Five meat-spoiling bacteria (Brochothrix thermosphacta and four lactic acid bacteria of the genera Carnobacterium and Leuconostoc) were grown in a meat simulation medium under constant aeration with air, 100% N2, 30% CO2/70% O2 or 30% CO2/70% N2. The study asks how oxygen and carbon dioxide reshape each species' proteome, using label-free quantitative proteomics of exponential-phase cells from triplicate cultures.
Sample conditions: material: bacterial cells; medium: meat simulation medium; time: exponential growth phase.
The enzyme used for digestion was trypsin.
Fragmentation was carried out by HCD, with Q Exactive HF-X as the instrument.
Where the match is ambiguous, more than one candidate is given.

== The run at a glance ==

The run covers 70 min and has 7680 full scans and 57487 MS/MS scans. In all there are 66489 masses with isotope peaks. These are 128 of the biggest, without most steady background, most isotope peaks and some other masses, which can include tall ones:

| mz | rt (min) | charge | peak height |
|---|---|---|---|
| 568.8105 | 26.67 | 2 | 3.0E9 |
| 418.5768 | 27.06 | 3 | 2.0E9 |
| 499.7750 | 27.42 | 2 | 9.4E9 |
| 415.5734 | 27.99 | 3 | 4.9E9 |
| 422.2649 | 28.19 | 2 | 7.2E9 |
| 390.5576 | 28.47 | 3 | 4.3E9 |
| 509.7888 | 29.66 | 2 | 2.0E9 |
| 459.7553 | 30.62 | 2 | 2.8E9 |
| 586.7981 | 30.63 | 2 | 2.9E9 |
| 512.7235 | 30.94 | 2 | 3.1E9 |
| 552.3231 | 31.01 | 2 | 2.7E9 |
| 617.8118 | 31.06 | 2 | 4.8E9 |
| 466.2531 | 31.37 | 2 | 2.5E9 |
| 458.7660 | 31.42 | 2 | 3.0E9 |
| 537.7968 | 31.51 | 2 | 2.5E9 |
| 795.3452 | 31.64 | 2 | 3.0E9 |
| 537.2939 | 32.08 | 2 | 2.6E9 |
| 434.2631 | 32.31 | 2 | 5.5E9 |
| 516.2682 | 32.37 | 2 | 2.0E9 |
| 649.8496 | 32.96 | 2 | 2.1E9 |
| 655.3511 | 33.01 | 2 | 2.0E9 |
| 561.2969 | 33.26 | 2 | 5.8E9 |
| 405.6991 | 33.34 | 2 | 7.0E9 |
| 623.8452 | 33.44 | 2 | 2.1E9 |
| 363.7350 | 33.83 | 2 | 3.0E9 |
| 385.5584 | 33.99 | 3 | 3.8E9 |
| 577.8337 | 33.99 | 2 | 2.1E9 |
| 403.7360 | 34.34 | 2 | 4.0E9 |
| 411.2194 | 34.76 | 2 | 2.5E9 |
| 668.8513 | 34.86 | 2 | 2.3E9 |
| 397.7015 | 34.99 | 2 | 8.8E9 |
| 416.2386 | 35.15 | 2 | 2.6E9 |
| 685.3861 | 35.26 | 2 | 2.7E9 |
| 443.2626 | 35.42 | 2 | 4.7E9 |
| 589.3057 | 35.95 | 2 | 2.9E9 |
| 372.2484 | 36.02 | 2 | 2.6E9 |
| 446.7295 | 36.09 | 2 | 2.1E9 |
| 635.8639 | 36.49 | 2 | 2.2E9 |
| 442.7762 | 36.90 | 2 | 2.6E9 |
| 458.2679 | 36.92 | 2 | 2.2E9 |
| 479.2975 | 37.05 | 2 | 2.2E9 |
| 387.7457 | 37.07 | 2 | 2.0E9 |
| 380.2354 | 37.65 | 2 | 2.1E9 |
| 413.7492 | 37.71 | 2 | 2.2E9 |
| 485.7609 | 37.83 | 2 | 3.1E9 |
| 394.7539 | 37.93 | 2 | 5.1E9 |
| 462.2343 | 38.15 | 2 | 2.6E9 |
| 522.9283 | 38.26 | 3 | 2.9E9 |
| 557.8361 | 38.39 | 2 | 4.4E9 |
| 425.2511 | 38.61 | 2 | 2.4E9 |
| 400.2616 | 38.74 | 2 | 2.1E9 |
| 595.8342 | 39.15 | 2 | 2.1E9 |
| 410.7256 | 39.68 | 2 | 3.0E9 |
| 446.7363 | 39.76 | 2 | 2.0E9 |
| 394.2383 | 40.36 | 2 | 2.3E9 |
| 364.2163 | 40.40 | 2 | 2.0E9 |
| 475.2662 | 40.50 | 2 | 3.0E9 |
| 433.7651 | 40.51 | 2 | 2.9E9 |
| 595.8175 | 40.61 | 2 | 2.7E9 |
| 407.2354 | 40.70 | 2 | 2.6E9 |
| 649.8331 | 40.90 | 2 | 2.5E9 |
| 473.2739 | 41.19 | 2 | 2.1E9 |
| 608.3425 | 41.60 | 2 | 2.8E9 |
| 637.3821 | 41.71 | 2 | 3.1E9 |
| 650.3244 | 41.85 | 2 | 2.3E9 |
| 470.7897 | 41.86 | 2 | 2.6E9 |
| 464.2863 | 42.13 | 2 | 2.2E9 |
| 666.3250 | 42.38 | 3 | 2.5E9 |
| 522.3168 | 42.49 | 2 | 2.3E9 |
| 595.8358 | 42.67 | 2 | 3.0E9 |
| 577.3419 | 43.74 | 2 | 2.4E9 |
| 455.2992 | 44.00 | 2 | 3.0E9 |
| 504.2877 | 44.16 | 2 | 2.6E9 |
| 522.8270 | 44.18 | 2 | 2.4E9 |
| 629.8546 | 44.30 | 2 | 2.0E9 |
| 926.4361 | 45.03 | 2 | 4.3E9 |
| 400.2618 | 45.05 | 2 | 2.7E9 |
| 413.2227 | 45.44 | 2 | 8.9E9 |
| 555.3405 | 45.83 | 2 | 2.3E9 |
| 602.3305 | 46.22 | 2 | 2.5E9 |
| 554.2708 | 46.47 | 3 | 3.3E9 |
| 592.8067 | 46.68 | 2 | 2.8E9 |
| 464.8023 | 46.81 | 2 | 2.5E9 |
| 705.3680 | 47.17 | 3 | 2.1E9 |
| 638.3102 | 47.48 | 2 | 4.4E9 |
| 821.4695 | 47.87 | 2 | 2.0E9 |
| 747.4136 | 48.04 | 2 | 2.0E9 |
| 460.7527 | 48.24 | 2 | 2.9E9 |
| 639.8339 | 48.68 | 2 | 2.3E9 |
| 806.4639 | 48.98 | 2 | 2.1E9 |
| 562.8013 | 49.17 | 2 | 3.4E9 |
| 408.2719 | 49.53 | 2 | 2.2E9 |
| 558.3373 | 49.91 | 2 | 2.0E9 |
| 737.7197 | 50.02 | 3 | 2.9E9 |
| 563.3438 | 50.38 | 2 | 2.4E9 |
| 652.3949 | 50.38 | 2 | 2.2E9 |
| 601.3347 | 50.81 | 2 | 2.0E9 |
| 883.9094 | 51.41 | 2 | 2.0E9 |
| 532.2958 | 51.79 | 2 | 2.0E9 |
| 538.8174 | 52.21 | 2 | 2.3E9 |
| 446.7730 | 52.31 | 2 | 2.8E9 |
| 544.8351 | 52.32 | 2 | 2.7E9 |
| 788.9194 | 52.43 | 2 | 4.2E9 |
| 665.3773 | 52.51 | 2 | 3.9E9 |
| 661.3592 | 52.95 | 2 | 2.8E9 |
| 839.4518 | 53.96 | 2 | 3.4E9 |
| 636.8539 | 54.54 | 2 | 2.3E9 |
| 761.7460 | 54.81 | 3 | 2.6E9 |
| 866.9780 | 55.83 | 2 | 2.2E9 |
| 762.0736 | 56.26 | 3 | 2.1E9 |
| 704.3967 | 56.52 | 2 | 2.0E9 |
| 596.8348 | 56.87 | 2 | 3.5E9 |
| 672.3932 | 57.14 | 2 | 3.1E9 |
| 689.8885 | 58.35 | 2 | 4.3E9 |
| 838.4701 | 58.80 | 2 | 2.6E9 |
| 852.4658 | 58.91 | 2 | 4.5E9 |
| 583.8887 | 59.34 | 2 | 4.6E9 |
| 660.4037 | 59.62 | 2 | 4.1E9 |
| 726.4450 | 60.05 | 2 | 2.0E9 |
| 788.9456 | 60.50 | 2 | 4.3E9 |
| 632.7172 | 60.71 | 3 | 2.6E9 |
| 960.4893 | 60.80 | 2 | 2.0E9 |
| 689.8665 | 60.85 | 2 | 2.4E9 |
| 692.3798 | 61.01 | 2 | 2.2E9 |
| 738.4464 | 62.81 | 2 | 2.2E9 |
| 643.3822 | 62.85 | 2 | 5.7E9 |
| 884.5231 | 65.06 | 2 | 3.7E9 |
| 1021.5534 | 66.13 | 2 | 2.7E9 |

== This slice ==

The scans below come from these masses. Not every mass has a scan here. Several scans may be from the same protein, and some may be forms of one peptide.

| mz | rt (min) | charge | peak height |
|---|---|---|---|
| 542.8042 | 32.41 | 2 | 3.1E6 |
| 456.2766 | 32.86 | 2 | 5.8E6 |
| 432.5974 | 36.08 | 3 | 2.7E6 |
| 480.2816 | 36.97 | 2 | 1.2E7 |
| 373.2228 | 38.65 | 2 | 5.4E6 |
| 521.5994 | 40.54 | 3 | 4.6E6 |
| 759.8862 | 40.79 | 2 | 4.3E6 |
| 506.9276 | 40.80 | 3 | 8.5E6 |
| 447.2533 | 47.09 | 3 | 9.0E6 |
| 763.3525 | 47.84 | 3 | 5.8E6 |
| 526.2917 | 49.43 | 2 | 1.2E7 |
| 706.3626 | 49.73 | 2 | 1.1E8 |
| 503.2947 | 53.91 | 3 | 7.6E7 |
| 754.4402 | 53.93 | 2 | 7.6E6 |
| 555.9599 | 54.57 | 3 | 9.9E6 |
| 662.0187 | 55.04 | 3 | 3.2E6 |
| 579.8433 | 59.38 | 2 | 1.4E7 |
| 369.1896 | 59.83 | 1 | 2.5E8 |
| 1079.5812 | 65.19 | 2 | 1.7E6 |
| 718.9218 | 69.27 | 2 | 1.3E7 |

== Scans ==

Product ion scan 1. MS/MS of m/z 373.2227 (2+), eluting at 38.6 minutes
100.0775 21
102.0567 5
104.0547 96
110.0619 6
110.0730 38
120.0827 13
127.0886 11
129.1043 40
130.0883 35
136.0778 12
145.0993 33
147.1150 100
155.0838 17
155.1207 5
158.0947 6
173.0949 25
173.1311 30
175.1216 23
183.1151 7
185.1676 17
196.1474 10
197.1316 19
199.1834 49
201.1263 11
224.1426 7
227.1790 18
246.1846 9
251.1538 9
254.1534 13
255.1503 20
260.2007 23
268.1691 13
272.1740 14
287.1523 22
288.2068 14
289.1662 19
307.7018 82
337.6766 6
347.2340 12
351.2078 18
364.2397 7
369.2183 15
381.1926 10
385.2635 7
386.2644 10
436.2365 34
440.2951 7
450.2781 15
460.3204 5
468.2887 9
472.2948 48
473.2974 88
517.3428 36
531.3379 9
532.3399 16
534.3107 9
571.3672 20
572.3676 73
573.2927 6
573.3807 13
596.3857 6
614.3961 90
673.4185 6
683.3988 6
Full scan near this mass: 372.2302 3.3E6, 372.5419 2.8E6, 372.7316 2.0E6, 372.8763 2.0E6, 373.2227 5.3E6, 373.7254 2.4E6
Fragment assignments:
- 147.1150: y1
- 104.0547: imm. M
- 614.3961: y6
- 307.7018: y6^2+
- 129.1043: y1-18
- 517.3428: y5
- 130.0883: y1-17
- 369.2183: int(PGLT)
- 268.1691: int(PGL)
- 347.2340: y3
- 468.2887: int(PGLTV)
- 246.1846: y2
- 596.3857: y6-18
- 460.3204: y4
Peptide candidates:
1. MPGLTVK (0.98)
From: Putative HTH-type transcriptional regulator, MarR family (BTBSAS_50124, A0A2X0Q366)

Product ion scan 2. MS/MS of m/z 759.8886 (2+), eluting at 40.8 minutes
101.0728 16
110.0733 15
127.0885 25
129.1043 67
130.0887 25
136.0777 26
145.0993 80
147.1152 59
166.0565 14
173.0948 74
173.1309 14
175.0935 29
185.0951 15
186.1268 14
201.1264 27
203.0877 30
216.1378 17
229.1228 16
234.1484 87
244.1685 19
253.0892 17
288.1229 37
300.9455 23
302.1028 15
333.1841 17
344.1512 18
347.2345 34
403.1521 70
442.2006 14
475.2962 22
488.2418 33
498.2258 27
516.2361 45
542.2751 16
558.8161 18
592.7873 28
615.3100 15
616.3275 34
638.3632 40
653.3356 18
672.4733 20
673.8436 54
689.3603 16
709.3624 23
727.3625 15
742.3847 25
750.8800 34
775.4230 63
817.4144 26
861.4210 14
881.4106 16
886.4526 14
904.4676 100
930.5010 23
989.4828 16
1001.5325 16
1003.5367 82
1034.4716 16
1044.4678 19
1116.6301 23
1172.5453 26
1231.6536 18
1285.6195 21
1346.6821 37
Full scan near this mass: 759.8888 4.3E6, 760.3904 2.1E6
Fragment assignments:
- 904.4676: y7
- 234.1484: y2
- 1003.5367: y8
- 145.0993: a2
- 173.0948: b2
- 403.1521: b4
- 129.1043: y1-18
- 775.4230: y6
- 147.1152: y1
- 673.8436: y11^2+
- 516.2361: b5
- 638.3632: y5
- 1346.6821: y11
- 288.1229: b3
- 616.3275: y10^2+
- 347.2345: y3
- 750.8800: precursor-18^2+
- 488.2418: a5
- 498.2258: b5-18
- 201.1264: int(LS)
- 136.0777: imm. Y
- 1172.5453: b10
- 130.0887: y1-17
- 709.3624: y12^2+
- 1116.6301: y9
- 475.2962: y4
- 1285.6195: b11
- 1044.4678: b9
- 344.1512: int(DDL)
- 1231.6536: y10
- 558.8161: y9^2+
- 216.1378: y2-18
- 229.1228: int(DL)
- 881.4106: b8
- 101.0728: imm. Q
- 302.1028: int(ADD)
- 615.3100: b6
- 110.0733: imm. H
- 173.1309: int(LS-28)
- 886.4526: y7-18
Peptide candidates:
1. TADDLVEHYQLSK (0.99)
From: Putative HTH-type transcriptional regulator, MarR family (BTBSAS_50124, A0A2X0Q366)

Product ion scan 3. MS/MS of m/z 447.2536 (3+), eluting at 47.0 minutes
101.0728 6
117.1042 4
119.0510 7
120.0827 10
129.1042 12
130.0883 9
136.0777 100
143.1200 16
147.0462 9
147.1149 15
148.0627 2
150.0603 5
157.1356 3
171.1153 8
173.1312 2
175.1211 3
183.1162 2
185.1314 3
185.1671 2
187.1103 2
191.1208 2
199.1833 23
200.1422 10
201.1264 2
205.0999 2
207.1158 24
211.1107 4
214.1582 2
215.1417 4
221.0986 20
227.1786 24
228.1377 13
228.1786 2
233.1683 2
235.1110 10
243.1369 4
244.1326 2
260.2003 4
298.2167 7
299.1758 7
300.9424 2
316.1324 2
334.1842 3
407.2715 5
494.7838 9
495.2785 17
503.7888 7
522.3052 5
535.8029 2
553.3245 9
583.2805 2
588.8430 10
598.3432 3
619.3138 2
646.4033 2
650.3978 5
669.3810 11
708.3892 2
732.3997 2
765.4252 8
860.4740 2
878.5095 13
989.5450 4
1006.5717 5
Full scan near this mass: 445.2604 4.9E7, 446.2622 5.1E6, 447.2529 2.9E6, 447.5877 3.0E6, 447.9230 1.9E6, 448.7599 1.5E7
Fragment assignments:
- 136.0777: imm. Y
- 207.1158: a2
- 495.2785: y8-17^2+
- 143.1200: int(AV-28)
- 147.1149: y1
- 878.5095: y7
- 228.1377: int(VQ)
- 129.1042: y1-18
- 588.8430: y10^2+
- 120.0827: imm. F
- 235.1110: b2
- 200.1422: int(VQ-28)
- 494.7838: y8-18^2+
- 130.0883: y1-17
- 553.3245: y9^2+
- 765.4252: y6
- 171.1153: int(AV)
- 503.7888: y8^2+
- 299.1758: int(AVQ)
- 101.0728: imm. Q
- 1006.5717: y8
- 407.2715: y3
- 522.3052: y4
- 650.3978: y5
- 989.5450: y8-17
- 260.2003: y2
- 334.1842: b3
- 244.1326: int(DK)
Peptide candidates:
1. YAVQIDKDFLK (0.99)
From: Putative HTH-type transcriptional regulator, MarR family (BTBSAS_50124, A0A2X0Q366)

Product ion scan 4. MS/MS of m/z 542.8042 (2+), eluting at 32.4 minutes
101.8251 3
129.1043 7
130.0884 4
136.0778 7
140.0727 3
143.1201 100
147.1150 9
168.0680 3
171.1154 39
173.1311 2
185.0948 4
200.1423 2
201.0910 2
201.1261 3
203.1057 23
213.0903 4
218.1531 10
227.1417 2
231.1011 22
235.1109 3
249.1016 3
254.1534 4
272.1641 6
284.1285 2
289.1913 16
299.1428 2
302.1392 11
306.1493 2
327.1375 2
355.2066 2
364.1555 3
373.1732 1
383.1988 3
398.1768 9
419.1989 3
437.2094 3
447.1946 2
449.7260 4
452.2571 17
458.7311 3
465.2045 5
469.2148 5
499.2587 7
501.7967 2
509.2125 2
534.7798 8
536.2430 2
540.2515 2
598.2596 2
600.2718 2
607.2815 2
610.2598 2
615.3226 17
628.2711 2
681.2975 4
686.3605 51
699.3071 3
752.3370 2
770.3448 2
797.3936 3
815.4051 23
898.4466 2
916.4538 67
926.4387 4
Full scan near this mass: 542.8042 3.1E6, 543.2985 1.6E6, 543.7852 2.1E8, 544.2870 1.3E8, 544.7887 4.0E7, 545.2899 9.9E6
Fragment assignments:
- 147.1150: y1
- 130.0884: y1-17
- 249.1016: b2-17
Peptide candidates:
1. QHIIEGLM[Oxidation]K (0.60)
From: DNA topoisomerase 4 subunit A (parC, A0A1D2L5Y2), if the peptide is right

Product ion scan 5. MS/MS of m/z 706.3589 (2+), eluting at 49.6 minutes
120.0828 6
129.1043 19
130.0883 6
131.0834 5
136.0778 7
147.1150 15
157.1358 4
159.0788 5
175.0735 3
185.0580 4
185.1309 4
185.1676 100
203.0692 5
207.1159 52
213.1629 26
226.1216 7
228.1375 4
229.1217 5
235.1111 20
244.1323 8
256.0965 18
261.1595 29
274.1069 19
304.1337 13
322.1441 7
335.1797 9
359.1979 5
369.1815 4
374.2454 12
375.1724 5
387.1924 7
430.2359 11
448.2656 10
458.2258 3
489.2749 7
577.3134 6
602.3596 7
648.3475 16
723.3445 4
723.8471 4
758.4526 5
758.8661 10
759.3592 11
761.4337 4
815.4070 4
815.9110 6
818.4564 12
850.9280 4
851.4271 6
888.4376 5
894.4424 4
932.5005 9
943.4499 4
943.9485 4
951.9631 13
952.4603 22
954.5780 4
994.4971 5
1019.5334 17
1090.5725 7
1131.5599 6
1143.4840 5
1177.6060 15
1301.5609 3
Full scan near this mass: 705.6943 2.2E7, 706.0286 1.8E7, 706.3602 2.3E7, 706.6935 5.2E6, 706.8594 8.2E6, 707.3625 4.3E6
Fragment assignments:
- 207.1159: a2
- 235.1111: b2
- 129.1043: y1-18
- 1019.5334: y10
- 648.3475: y6
- 1177.6060: y12
- 147.1150: y1
- 304.1337: b3-18
- 818.4564: y8
- 448.2656: y4
- 335.1797: y3
- 932.5005: y9
- 322.1441: b3
- 1090.5725: y11
- 120.0828: imm. F
- 130.0883: y1-17
- 577.3134: y5
- 375.1724: b4-18
- 761.4337: y7
Peptide candidates:
1. SFSASNGIAELGMK (0.99)
From: DNA topoisomerase 4 subunit A (parC, A0A1D2L5Y2)

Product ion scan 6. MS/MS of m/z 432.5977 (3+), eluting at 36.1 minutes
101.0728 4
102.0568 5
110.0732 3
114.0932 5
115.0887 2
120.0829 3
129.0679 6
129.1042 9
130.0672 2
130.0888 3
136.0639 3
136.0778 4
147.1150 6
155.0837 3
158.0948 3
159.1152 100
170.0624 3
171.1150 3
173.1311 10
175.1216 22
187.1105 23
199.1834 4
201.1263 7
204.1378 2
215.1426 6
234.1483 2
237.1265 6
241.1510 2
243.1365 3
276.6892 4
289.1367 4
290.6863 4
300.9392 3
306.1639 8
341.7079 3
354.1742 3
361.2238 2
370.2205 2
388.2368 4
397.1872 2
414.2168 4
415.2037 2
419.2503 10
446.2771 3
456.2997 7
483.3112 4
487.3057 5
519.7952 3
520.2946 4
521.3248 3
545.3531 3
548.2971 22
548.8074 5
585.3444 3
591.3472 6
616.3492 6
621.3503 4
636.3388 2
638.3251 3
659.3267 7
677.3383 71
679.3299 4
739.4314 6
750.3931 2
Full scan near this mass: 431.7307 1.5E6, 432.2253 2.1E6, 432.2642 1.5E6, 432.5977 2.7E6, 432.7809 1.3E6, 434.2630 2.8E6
Fragment assignments:
- 175.1216: y1
- 616.3492: y5
- 591.3472: y10^2+
- 487.3057: y4
- 102.0568: imm. E
- 388.2368: y3
- 290.6863: b5^2+
- 483.3112: b4
- 158.0948: y1-17
Peptide candidates:
1. LNRVPVEVVNR via the M+1 peak (0.90)
From: DUF3173 domain-containing protein (CNY62_07635, A0A1D2LEU8)

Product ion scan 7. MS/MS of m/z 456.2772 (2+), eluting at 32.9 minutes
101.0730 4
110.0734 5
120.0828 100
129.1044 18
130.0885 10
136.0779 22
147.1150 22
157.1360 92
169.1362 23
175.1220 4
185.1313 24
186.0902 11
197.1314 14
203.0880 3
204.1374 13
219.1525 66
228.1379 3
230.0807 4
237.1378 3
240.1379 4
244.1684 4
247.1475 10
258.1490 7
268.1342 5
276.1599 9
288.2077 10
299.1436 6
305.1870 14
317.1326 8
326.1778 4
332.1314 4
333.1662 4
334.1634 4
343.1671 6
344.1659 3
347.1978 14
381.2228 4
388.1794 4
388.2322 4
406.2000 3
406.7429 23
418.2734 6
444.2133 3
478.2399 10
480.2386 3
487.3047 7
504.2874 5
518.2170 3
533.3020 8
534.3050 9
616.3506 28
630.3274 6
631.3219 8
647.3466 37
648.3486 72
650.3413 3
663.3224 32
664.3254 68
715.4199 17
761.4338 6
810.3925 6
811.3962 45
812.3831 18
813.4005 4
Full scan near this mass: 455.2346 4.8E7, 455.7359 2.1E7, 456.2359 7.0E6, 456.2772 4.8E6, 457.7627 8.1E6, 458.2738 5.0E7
Fragment assignments:
- 616.3506: y5
- 169.1362: a2
- 406.7429: y7^2+
- 715.4199: y6
- 197.1314: b2
- 487.3047: y4
- 175.1220: y1
- 388.2322: y3
Peptide candidates:
1. VPVEVVNR (0.90)
From: DUF3173 domain-containing protein (CNY62_07635, A0A1D2LEU8)
Likely co-fragmented peptide: VFGQMAEK [z=2] - y1 147.1150, b2 247.1475, y2 276.1599, y3 347.1978, y4 478.2399, y6 663.3224, y7 810.3925

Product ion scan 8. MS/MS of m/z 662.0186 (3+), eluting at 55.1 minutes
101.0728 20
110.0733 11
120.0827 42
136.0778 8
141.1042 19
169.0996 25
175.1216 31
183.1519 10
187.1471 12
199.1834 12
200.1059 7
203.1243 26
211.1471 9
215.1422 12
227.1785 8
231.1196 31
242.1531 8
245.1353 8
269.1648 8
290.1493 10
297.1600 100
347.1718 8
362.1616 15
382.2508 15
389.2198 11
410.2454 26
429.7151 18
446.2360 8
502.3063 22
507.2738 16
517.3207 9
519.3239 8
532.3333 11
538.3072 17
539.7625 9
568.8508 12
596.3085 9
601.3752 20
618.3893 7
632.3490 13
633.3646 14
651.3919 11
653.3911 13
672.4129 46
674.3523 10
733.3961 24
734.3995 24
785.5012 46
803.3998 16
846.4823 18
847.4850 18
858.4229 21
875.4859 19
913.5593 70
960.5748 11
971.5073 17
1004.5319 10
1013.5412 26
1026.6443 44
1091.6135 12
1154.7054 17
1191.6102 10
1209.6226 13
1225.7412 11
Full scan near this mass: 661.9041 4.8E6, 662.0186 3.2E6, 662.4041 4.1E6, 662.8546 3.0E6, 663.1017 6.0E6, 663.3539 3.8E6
Fragment assignments:
- 175.1216: y1
- 1013.5412: y9
- 733.3961: y13-17^2+
- 858.4229: b8
- 101.0728: imm. Q
- 429.7151: b8^2+
- 971.5073: b9
- 803.3998: y7
- 507.2738: y9^2+
- 110.0733: imm. H
- 290.1493: y2
- 183.1519: a2
- 674.3523: y6
- 211.1471: b2
- 347.1718: y3
Peptide candidates:
1. PIHD[Dehydrated]GIQDLPLEEVVGDR (0.45)
2. PIHDGIQD[Dehydrated]LPLEEVVGDR (0.40)
The fragments leave the site open.
From: DNA topoisomerase 4 subunit A (parC, A0A1D2L5Y2)

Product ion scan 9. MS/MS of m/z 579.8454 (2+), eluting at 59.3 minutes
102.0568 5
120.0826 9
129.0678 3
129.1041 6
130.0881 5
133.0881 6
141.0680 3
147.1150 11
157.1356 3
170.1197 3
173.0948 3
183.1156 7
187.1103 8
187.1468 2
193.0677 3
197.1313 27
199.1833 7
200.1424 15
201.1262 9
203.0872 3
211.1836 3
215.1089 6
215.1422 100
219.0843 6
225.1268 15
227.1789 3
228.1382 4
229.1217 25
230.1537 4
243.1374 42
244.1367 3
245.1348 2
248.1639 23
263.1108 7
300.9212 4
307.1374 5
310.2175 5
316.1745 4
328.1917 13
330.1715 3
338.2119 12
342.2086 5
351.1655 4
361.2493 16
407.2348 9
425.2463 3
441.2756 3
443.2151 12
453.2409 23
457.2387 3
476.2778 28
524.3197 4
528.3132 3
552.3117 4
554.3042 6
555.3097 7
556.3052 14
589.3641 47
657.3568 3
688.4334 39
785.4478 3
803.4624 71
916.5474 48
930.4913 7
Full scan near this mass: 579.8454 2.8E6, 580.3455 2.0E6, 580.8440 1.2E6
Fragment assignments:
- 215.1422: a2
- 803.4624: y7
- 916.5474: y8
- 589.3641: y5
- 243.1374: b2
- 688.4334: y6
- 476.2778: y4
- 229.1217: int(LD)
- 248.1639: y2
- 453.2409: b4-18
- 361.2493: y3
- 225.1268: b2-18
- 328.1917: int(LDV)
- 338.2119: b3-18
- 147.1150: y1
- 201.1262: int(LD-28)
- 199.1833: int(LL-28)
- 129.1041: y1-18
- 102.0568: a1
- 342.2086: int(LLD)
- 130.0881: y1-17
- 552.3117: b5-18
- 230.1537: y2-18
- 330.1715: int(DIT)
- 441.2756: int(LLDV)
- 227.1789: int(LL)
- 785.4478: y7-18
Peptide candidates:
1. ELLDVLDITK (0.99)
From: Putative HTH-type transcriptional regulator, MarR family (BTBSAS_50124, A0A2X0Q366)

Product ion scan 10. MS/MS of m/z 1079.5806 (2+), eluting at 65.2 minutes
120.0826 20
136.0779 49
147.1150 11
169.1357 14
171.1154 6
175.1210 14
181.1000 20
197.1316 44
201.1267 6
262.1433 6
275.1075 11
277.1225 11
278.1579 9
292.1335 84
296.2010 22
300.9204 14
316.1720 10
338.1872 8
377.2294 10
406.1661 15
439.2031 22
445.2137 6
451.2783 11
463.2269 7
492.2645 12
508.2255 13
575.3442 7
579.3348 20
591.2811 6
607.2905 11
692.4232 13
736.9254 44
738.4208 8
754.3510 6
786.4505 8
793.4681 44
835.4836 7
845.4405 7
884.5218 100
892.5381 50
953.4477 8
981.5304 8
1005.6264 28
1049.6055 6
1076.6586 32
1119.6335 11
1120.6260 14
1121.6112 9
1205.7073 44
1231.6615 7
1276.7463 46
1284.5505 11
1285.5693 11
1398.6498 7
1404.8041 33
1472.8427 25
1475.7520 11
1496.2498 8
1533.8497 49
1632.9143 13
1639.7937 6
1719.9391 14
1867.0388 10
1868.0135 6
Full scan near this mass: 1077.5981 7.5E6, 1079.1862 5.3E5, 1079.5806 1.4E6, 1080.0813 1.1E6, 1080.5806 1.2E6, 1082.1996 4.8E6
Fragment assignments:
- 292.1335: b2
- 892.5381: y7
- 136.0779: imm. Y
- 1533.8497: y13
- 1276.7463: y11
- 793.4681: y6
- 1205.7073: y10
- 1404.8041: y12
- 1076.6586: y9
- 1005.6264: y8
- 439.2031: b3
- 120.0826: imm. F
- 579.3348: y4
- 175.1210: y1
- 1719.9391: y15
- 508.2255: b4-18
- 1632.9143: y14
- 692.4232: y5
- 607.2905: b5-18
- 451.2783: y3
- 275.1075: b2-17
- 1867.0388: y16
- 338.1872: y2
- 953.4477: b8
- 463.2269: int(FSVE)
- 754.3510: b6
- 201.1267: int(VT)
Peptide candidates:
1. YQFSVEQAEAIVTLQLYR (0.99)
From: DNA topoisomerase 4 subunit A (parC, A0A1D2L5Y2)

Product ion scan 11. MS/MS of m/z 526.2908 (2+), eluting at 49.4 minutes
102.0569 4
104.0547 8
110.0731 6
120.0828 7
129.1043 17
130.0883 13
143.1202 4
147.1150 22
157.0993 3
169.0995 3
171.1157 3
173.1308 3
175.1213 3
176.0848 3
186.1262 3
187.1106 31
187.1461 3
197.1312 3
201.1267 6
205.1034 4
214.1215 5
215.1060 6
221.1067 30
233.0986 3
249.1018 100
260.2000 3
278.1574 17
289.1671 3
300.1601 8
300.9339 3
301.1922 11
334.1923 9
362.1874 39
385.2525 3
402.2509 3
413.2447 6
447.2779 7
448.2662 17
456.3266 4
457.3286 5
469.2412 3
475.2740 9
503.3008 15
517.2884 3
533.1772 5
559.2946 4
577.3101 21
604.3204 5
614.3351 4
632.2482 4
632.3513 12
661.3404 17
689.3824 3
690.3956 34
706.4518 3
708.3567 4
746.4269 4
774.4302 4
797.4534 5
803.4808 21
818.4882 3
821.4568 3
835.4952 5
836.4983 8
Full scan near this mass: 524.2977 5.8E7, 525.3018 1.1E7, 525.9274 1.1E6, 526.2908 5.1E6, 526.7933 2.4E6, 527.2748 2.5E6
Fragment assignments:
- 249.1018: b2
- 362.1874: b3
- 690.3956: y6
- 221.1067: a2
- 147.1150: y1
- 577.3101: y5
- 803.4808: y7
- 278.1574: y2
- 129.1043: y1-18
- 448.2662: y4
- 661.3404: b6
- 130.0883: y1-17
- 334.1923: a3
- 475.2740: b4
- 104.0547: imm. M
- 300.1601: int(IEG)
- 447.2779: a4
- 413.2447: int(IIEG)
- 110.0731: imm. H
- 604.3204: b5
- 143.1202: int(GL-28)
- 746.4269: a7
- 774.4302: b7
- 102.0569: imm. E
- 559.2946: y5-18
- 171.1157: int(GL)
- 517.2884: precursor-18^2+
Peptide candidates:
1. [Gln->pyro-Glu]-QHIIEGLMK (0.99)
From: DNA topoisomerase 4 subunit A (parC, A0A1D2L5Y2)

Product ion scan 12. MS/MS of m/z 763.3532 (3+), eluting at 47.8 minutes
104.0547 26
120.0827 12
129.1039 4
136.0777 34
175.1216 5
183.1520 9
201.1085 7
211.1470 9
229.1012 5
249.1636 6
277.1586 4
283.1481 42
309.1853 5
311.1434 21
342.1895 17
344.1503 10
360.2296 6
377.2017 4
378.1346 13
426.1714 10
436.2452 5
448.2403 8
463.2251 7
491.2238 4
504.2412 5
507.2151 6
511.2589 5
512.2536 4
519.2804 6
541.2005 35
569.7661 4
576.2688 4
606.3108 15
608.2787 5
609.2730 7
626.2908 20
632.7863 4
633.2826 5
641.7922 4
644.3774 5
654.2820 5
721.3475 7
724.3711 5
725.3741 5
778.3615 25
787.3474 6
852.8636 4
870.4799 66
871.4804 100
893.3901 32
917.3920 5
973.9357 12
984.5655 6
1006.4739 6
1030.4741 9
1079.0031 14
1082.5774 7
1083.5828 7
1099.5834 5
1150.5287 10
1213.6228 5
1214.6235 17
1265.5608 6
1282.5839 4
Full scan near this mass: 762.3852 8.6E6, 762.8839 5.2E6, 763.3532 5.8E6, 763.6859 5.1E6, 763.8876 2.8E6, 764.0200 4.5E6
Fragment assignments:
- 893.3901: y9
- 104.0547: imm. M
- 778.3615: y8
- 342.1895: b3
- 606.3108: y6
- 1079.0031: y21^2+
- 973.9357: y19^2+
- 1150.5287: y12
- 1030.4741: y20^2+
- 448.2403: y4
- 201.1085: a2
- 721.3475: y7
- 1006.4739: y10
- 787.3474: y16^2+
- 1265.5608: y13
- 519.2804: y5
- 917.3920: y18^2+
- 229.1012: b2
- 175.1216: y1
- 633.2826: y13^2+
- 641.7922: b12^2+
- 512.2536: b9^2+
- 377.2017: y3
- 632.7863: b12-18^2+
- 569.7661: b10^2+
- 1282.5839: b12
- 852.8636: y17^2+
Peptide candidates:
1. MPLIEMHGNN[Deamidated]GSIDGDSAAAMR (0.98)
From: DNA topoisomerase 4 subunit A (parC, A0A1D2L5Y2)

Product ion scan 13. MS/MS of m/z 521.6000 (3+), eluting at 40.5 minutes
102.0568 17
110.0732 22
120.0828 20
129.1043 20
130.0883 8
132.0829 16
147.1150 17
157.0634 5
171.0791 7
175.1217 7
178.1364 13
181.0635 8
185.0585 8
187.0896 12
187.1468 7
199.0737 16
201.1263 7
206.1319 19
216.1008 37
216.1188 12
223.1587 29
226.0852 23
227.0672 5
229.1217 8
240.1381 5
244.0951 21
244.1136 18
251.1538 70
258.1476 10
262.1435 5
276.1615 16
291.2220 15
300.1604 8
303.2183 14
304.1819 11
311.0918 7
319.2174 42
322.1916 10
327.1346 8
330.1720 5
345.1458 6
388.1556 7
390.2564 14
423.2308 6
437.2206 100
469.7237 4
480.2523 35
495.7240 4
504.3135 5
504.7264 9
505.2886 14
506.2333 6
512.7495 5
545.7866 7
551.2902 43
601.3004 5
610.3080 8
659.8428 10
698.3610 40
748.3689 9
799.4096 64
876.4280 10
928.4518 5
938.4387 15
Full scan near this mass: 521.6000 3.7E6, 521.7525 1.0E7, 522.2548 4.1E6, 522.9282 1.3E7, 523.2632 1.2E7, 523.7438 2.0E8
Fragment assignments:
- 244.1136: b2
- 102.0568: imm. E
- 303.2183: y2
- 216.1188: a2
- 659.8428: y11^2+
- 876.4280: y7
- 748.3689: y6
- 610.3080: y10^2+
- 175.1217: y1
- 545.7866: y9^2+
- 601.3004: y10-18^2+
Peptide candidates:
1. GWVETIQNSEDKR via the M+1 peak (0.90)
From: Putative HTH-type transcriptional regulator, MarR family (BTBSAS_50124, A0A2X0Q366)

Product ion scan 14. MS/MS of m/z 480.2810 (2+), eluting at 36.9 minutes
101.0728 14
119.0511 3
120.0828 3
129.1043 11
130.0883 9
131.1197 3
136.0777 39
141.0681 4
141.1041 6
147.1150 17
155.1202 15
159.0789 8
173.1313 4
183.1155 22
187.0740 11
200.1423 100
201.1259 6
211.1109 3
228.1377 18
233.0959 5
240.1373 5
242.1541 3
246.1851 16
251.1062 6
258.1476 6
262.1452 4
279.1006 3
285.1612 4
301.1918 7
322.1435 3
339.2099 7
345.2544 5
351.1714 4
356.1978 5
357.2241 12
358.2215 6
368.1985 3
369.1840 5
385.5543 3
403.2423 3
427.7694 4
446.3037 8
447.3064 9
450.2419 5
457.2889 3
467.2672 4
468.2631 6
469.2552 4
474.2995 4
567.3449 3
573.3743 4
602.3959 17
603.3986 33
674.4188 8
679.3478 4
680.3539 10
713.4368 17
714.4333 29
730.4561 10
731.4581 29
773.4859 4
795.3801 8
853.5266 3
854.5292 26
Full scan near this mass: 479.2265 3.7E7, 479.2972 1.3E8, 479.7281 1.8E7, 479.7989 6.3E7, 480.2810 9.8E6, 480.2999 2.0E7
Fragment assignments:
- 147.1150: y1
- 246.1851: y2
- 187.0740: b2
- 129.1043: y1-18
- 130.0883: y1-17
- 674.4188: y6
- 159.0789: a2
- 258.1476: a3
- 369.1840: b4-18
- 474.2995: y4
- 773.4859: y7
- 573.3743: y5
Peptide candidates:
1. GEVTVVEVK (0.90)
From: DNA topoisomerase 4 subunit A (parC, A0A1D2L5Y2)

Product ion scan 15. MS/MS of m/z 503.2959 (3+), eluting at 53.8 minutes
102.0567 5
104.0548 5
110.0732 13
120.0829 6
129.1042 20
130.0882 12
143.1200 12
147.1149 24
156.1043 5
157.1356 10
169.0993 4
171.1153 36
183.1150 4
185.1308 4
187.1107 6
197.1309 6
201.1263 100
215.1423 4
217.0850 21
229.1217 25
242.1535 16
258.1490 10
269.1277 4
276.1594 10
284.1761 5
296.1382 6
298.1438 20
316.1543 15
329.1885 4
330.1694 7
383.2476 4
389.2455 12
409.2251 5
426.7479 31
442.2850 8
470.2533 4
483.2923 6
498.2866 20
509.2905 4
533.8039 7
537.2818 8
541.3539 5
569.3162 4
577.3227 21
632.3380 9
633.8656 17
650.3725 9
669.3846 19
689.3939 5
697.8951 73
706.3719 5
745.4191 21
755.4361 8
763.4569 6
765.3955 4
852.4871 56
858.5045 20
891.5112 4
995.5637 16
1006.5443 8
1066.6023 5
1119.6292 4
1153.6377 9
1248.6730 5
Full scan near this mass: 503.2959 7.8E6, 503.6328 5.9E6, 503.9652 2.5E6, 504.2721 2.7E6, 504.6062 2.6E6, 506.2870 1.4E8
Fragment assignments:
- 201.1263: int(LS)
- 697.8951: y13^2+
- 171.1153: b2
- 229.1217: int(DL)
- 147.1149: y1
- 577.3227: y10^2+
- 745.4191: y6
- 858.5045: y7
- 129.1042: y1-18
- 498.2866: y8^2+
- 669.3846: y12^2+
- 633.8656: y11^2+
- 995.5637: y8
- 242.1535: b3
- 110.0732: imm. H
- 130.0882: y1-17
- 143.1200: a2
- 389.2455: y3
- 276.1594: y2
- 258.1490: y2-18
- 157.1356: int(AL-28)
- 650.3725: b7
- 632.3380: y5
- 1153.6377: y10
- 533.8039: y9^2+
- 763.4569: b8
- 296.1382: int(SAH)
- 409.2251: int(LSAH)
- 1066.6023: y9
- 102.0567: imm. E
- 1119.6292: b11
- 185.1308: int(AL)
- 183.1150: int(LS-18)
- 329.1885: int(GALS)
Peptide candidates:
1. LGALSAHLLQDLEK (0.99)
From: DNA topoisomerase 4 subunit A (parC, A0A1D2L5Y2)

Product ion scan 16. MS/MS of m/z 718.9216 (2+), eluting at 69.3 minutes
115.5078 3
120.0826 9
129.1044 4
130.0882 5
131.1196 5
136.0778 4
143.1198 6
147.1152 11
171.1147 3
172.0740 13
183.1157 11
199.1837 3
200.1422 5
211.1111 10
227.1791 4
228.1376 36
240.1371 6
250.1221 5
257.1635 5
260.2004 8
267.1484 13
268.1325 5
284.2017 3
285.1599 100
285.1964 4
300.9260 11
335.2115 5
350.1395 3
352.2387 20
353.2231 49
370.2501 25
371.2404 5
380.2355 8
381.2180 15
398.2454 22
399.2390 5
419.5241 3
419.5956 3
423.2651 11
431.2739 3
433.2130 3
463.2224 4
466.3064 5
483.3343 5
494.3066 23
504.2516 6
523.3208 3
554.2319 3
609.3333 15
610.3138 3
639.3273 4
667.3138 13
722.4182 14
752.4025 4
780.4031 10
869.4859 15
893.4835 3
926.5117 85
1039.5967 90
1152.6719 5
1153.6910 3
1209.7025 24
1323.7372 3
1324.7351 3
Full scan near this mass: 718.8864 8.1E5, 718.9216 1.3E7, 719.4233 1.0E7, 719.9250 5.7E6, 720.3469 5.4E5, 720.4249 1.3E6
Fragment assignments:
- 285.1599: b3
- 1039.5967: y9
- 926.5117: y8
- 228.1376: b2
- 370.2501: a4
- 1209.7025: y11
- 494.3066: y4
- 398.2454: b4
- 869.4859: y7
- 381.2180: b4-17
- 609.3333: y5
- 722.4182: y6
- 172.0740: int(NG)
- 267.1484: b3-18
- 147.1152: y1
- 423.2651: y3
- 211.1111: b2-17
- 120.0826: imm. F
- 260.2004: y2
- 380.2355: b4-18
- 143.1198: int(GI-28)
- 200.1422: a2
- 268.1325: b3-17
- 257.1635: a3
- 1152.6719: y10
- 130.0882: y1-17
- 129.1044: y1-18
- 463.2224: int(IDAY)
- 227.1791: int(IL)
- 136.0778: imm. Y
- 284.2017: int(GIL)
- 171.1147: int(GI)
- 1324.7351: y12 isotope
- 1323.7372: y12
- 350.1395: int(DAY)
- 199.1837: int(IL-28)
- 433.2130: int(GFID)
- 431.2739: int(ILGF)
Peptide candidates:
1. LNGILGFIDAYIK (0.99)
From: DNA topoisomerase 4 subunit A (parC, A0A1D2L5Y2)

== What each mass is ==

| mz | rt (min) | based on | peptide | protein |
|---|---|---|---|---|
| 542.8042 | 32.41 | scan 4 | QHIIEGLM[Oxidation]K (uncertain) | parC, if the peptide is right |
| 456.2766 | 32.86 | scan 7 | VPVEVVNR | DUF3173 domain-containing protein (A0A1D2LEU8) |
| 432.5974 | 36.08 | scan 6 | LNRVPVEVVNR via the M+1 peak | DUF3173 domain-containing protein (A0A1D2LEU8) |
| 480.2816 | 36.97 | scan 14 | GEVTVVEVK | parC |
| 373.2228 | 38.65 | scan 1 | MPGLTVK | Putative HTH-type transcriptional regulator, MarR family (A0A2X0Q366) |
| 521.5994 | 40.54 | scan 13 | GWVETIQNSEDKR via the M+1 peak | Putative HTH-type transcriptional regulator, MarR family (A0A2X0Q366) |
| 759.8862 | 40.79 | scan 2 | TADDLVEHYQLSK | Putative HTH-type transcriptional regulator, MarR family (A0A2X0Q366) |
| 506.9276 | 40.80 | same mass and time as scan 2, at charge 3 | TADDLVEHYQLSK | Putative HTH-type transcriptional regulator, MarR family (A0A2X0Q366) |
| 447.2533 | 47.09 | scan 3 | YAVQIDKDFLK | Putative HTH-type transcriptional regulator, MarR family (A0A2X0Q366) |
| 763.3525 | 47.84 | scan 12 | MPLIEMHGNN[Deamidated]GSIDGDSAAAMR | parC |
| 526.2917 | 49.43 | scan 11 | [Gln->pyro-Glu]-QHIIEGLMK | parC |
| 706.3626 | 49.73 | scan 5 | SFSASNGIAELGMK | parC |
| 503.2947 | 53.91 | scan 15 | LGALSAHLLQDLEK | parC |
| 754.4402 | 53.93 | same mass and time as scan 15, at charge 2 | LGALSAHLLQDLEK | parC |
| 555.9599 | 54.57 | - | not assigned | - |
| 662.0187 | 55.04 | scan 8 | PIHD[Dehydrated]GIQDLPLEEVVGDR (site uncertain) | parC |
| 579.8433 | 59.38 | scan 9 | ELLDVLDITK | Putative HTH-type transcriptional regulator, MarR family (A0A2X0Q366) |
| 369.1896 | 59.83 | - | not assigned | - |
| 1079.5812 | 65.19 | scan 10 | YQFSVEQAEAIVTLQLYR | parC |
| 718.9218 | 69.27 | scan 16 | LNGILGFIDAYIK | parC |

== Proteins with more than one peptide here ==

- Scans 1, 2, 3, 9 and 13: 5 peptides of Putative HTH-type transcriptional regulator, MarR family (BTBSAS_50124, A0A2X0Q366). These scans cover residues 28-40, 52-68, 82-94 and 141-151 of its 154 residues.
- Scans 5, 8, 10, 11, 12, 14, 15 and 16: 8 peptides of DNA topoisomerase 4 subunit A (parC, A0A1D2L5Y2). These scans cover residues 2-19, 99-120, 126-139, 342-354, 375-383, 412-429, 522-535 and 766-774 of its 809 residues. Scan 4 may belong here too.
- Scans 6 and 7: 2 peptides of DUF3173 domain-containing protein (CNY62_07635, A0A1D2LEU8). These scans cover residues 44-54 of its 73 residues.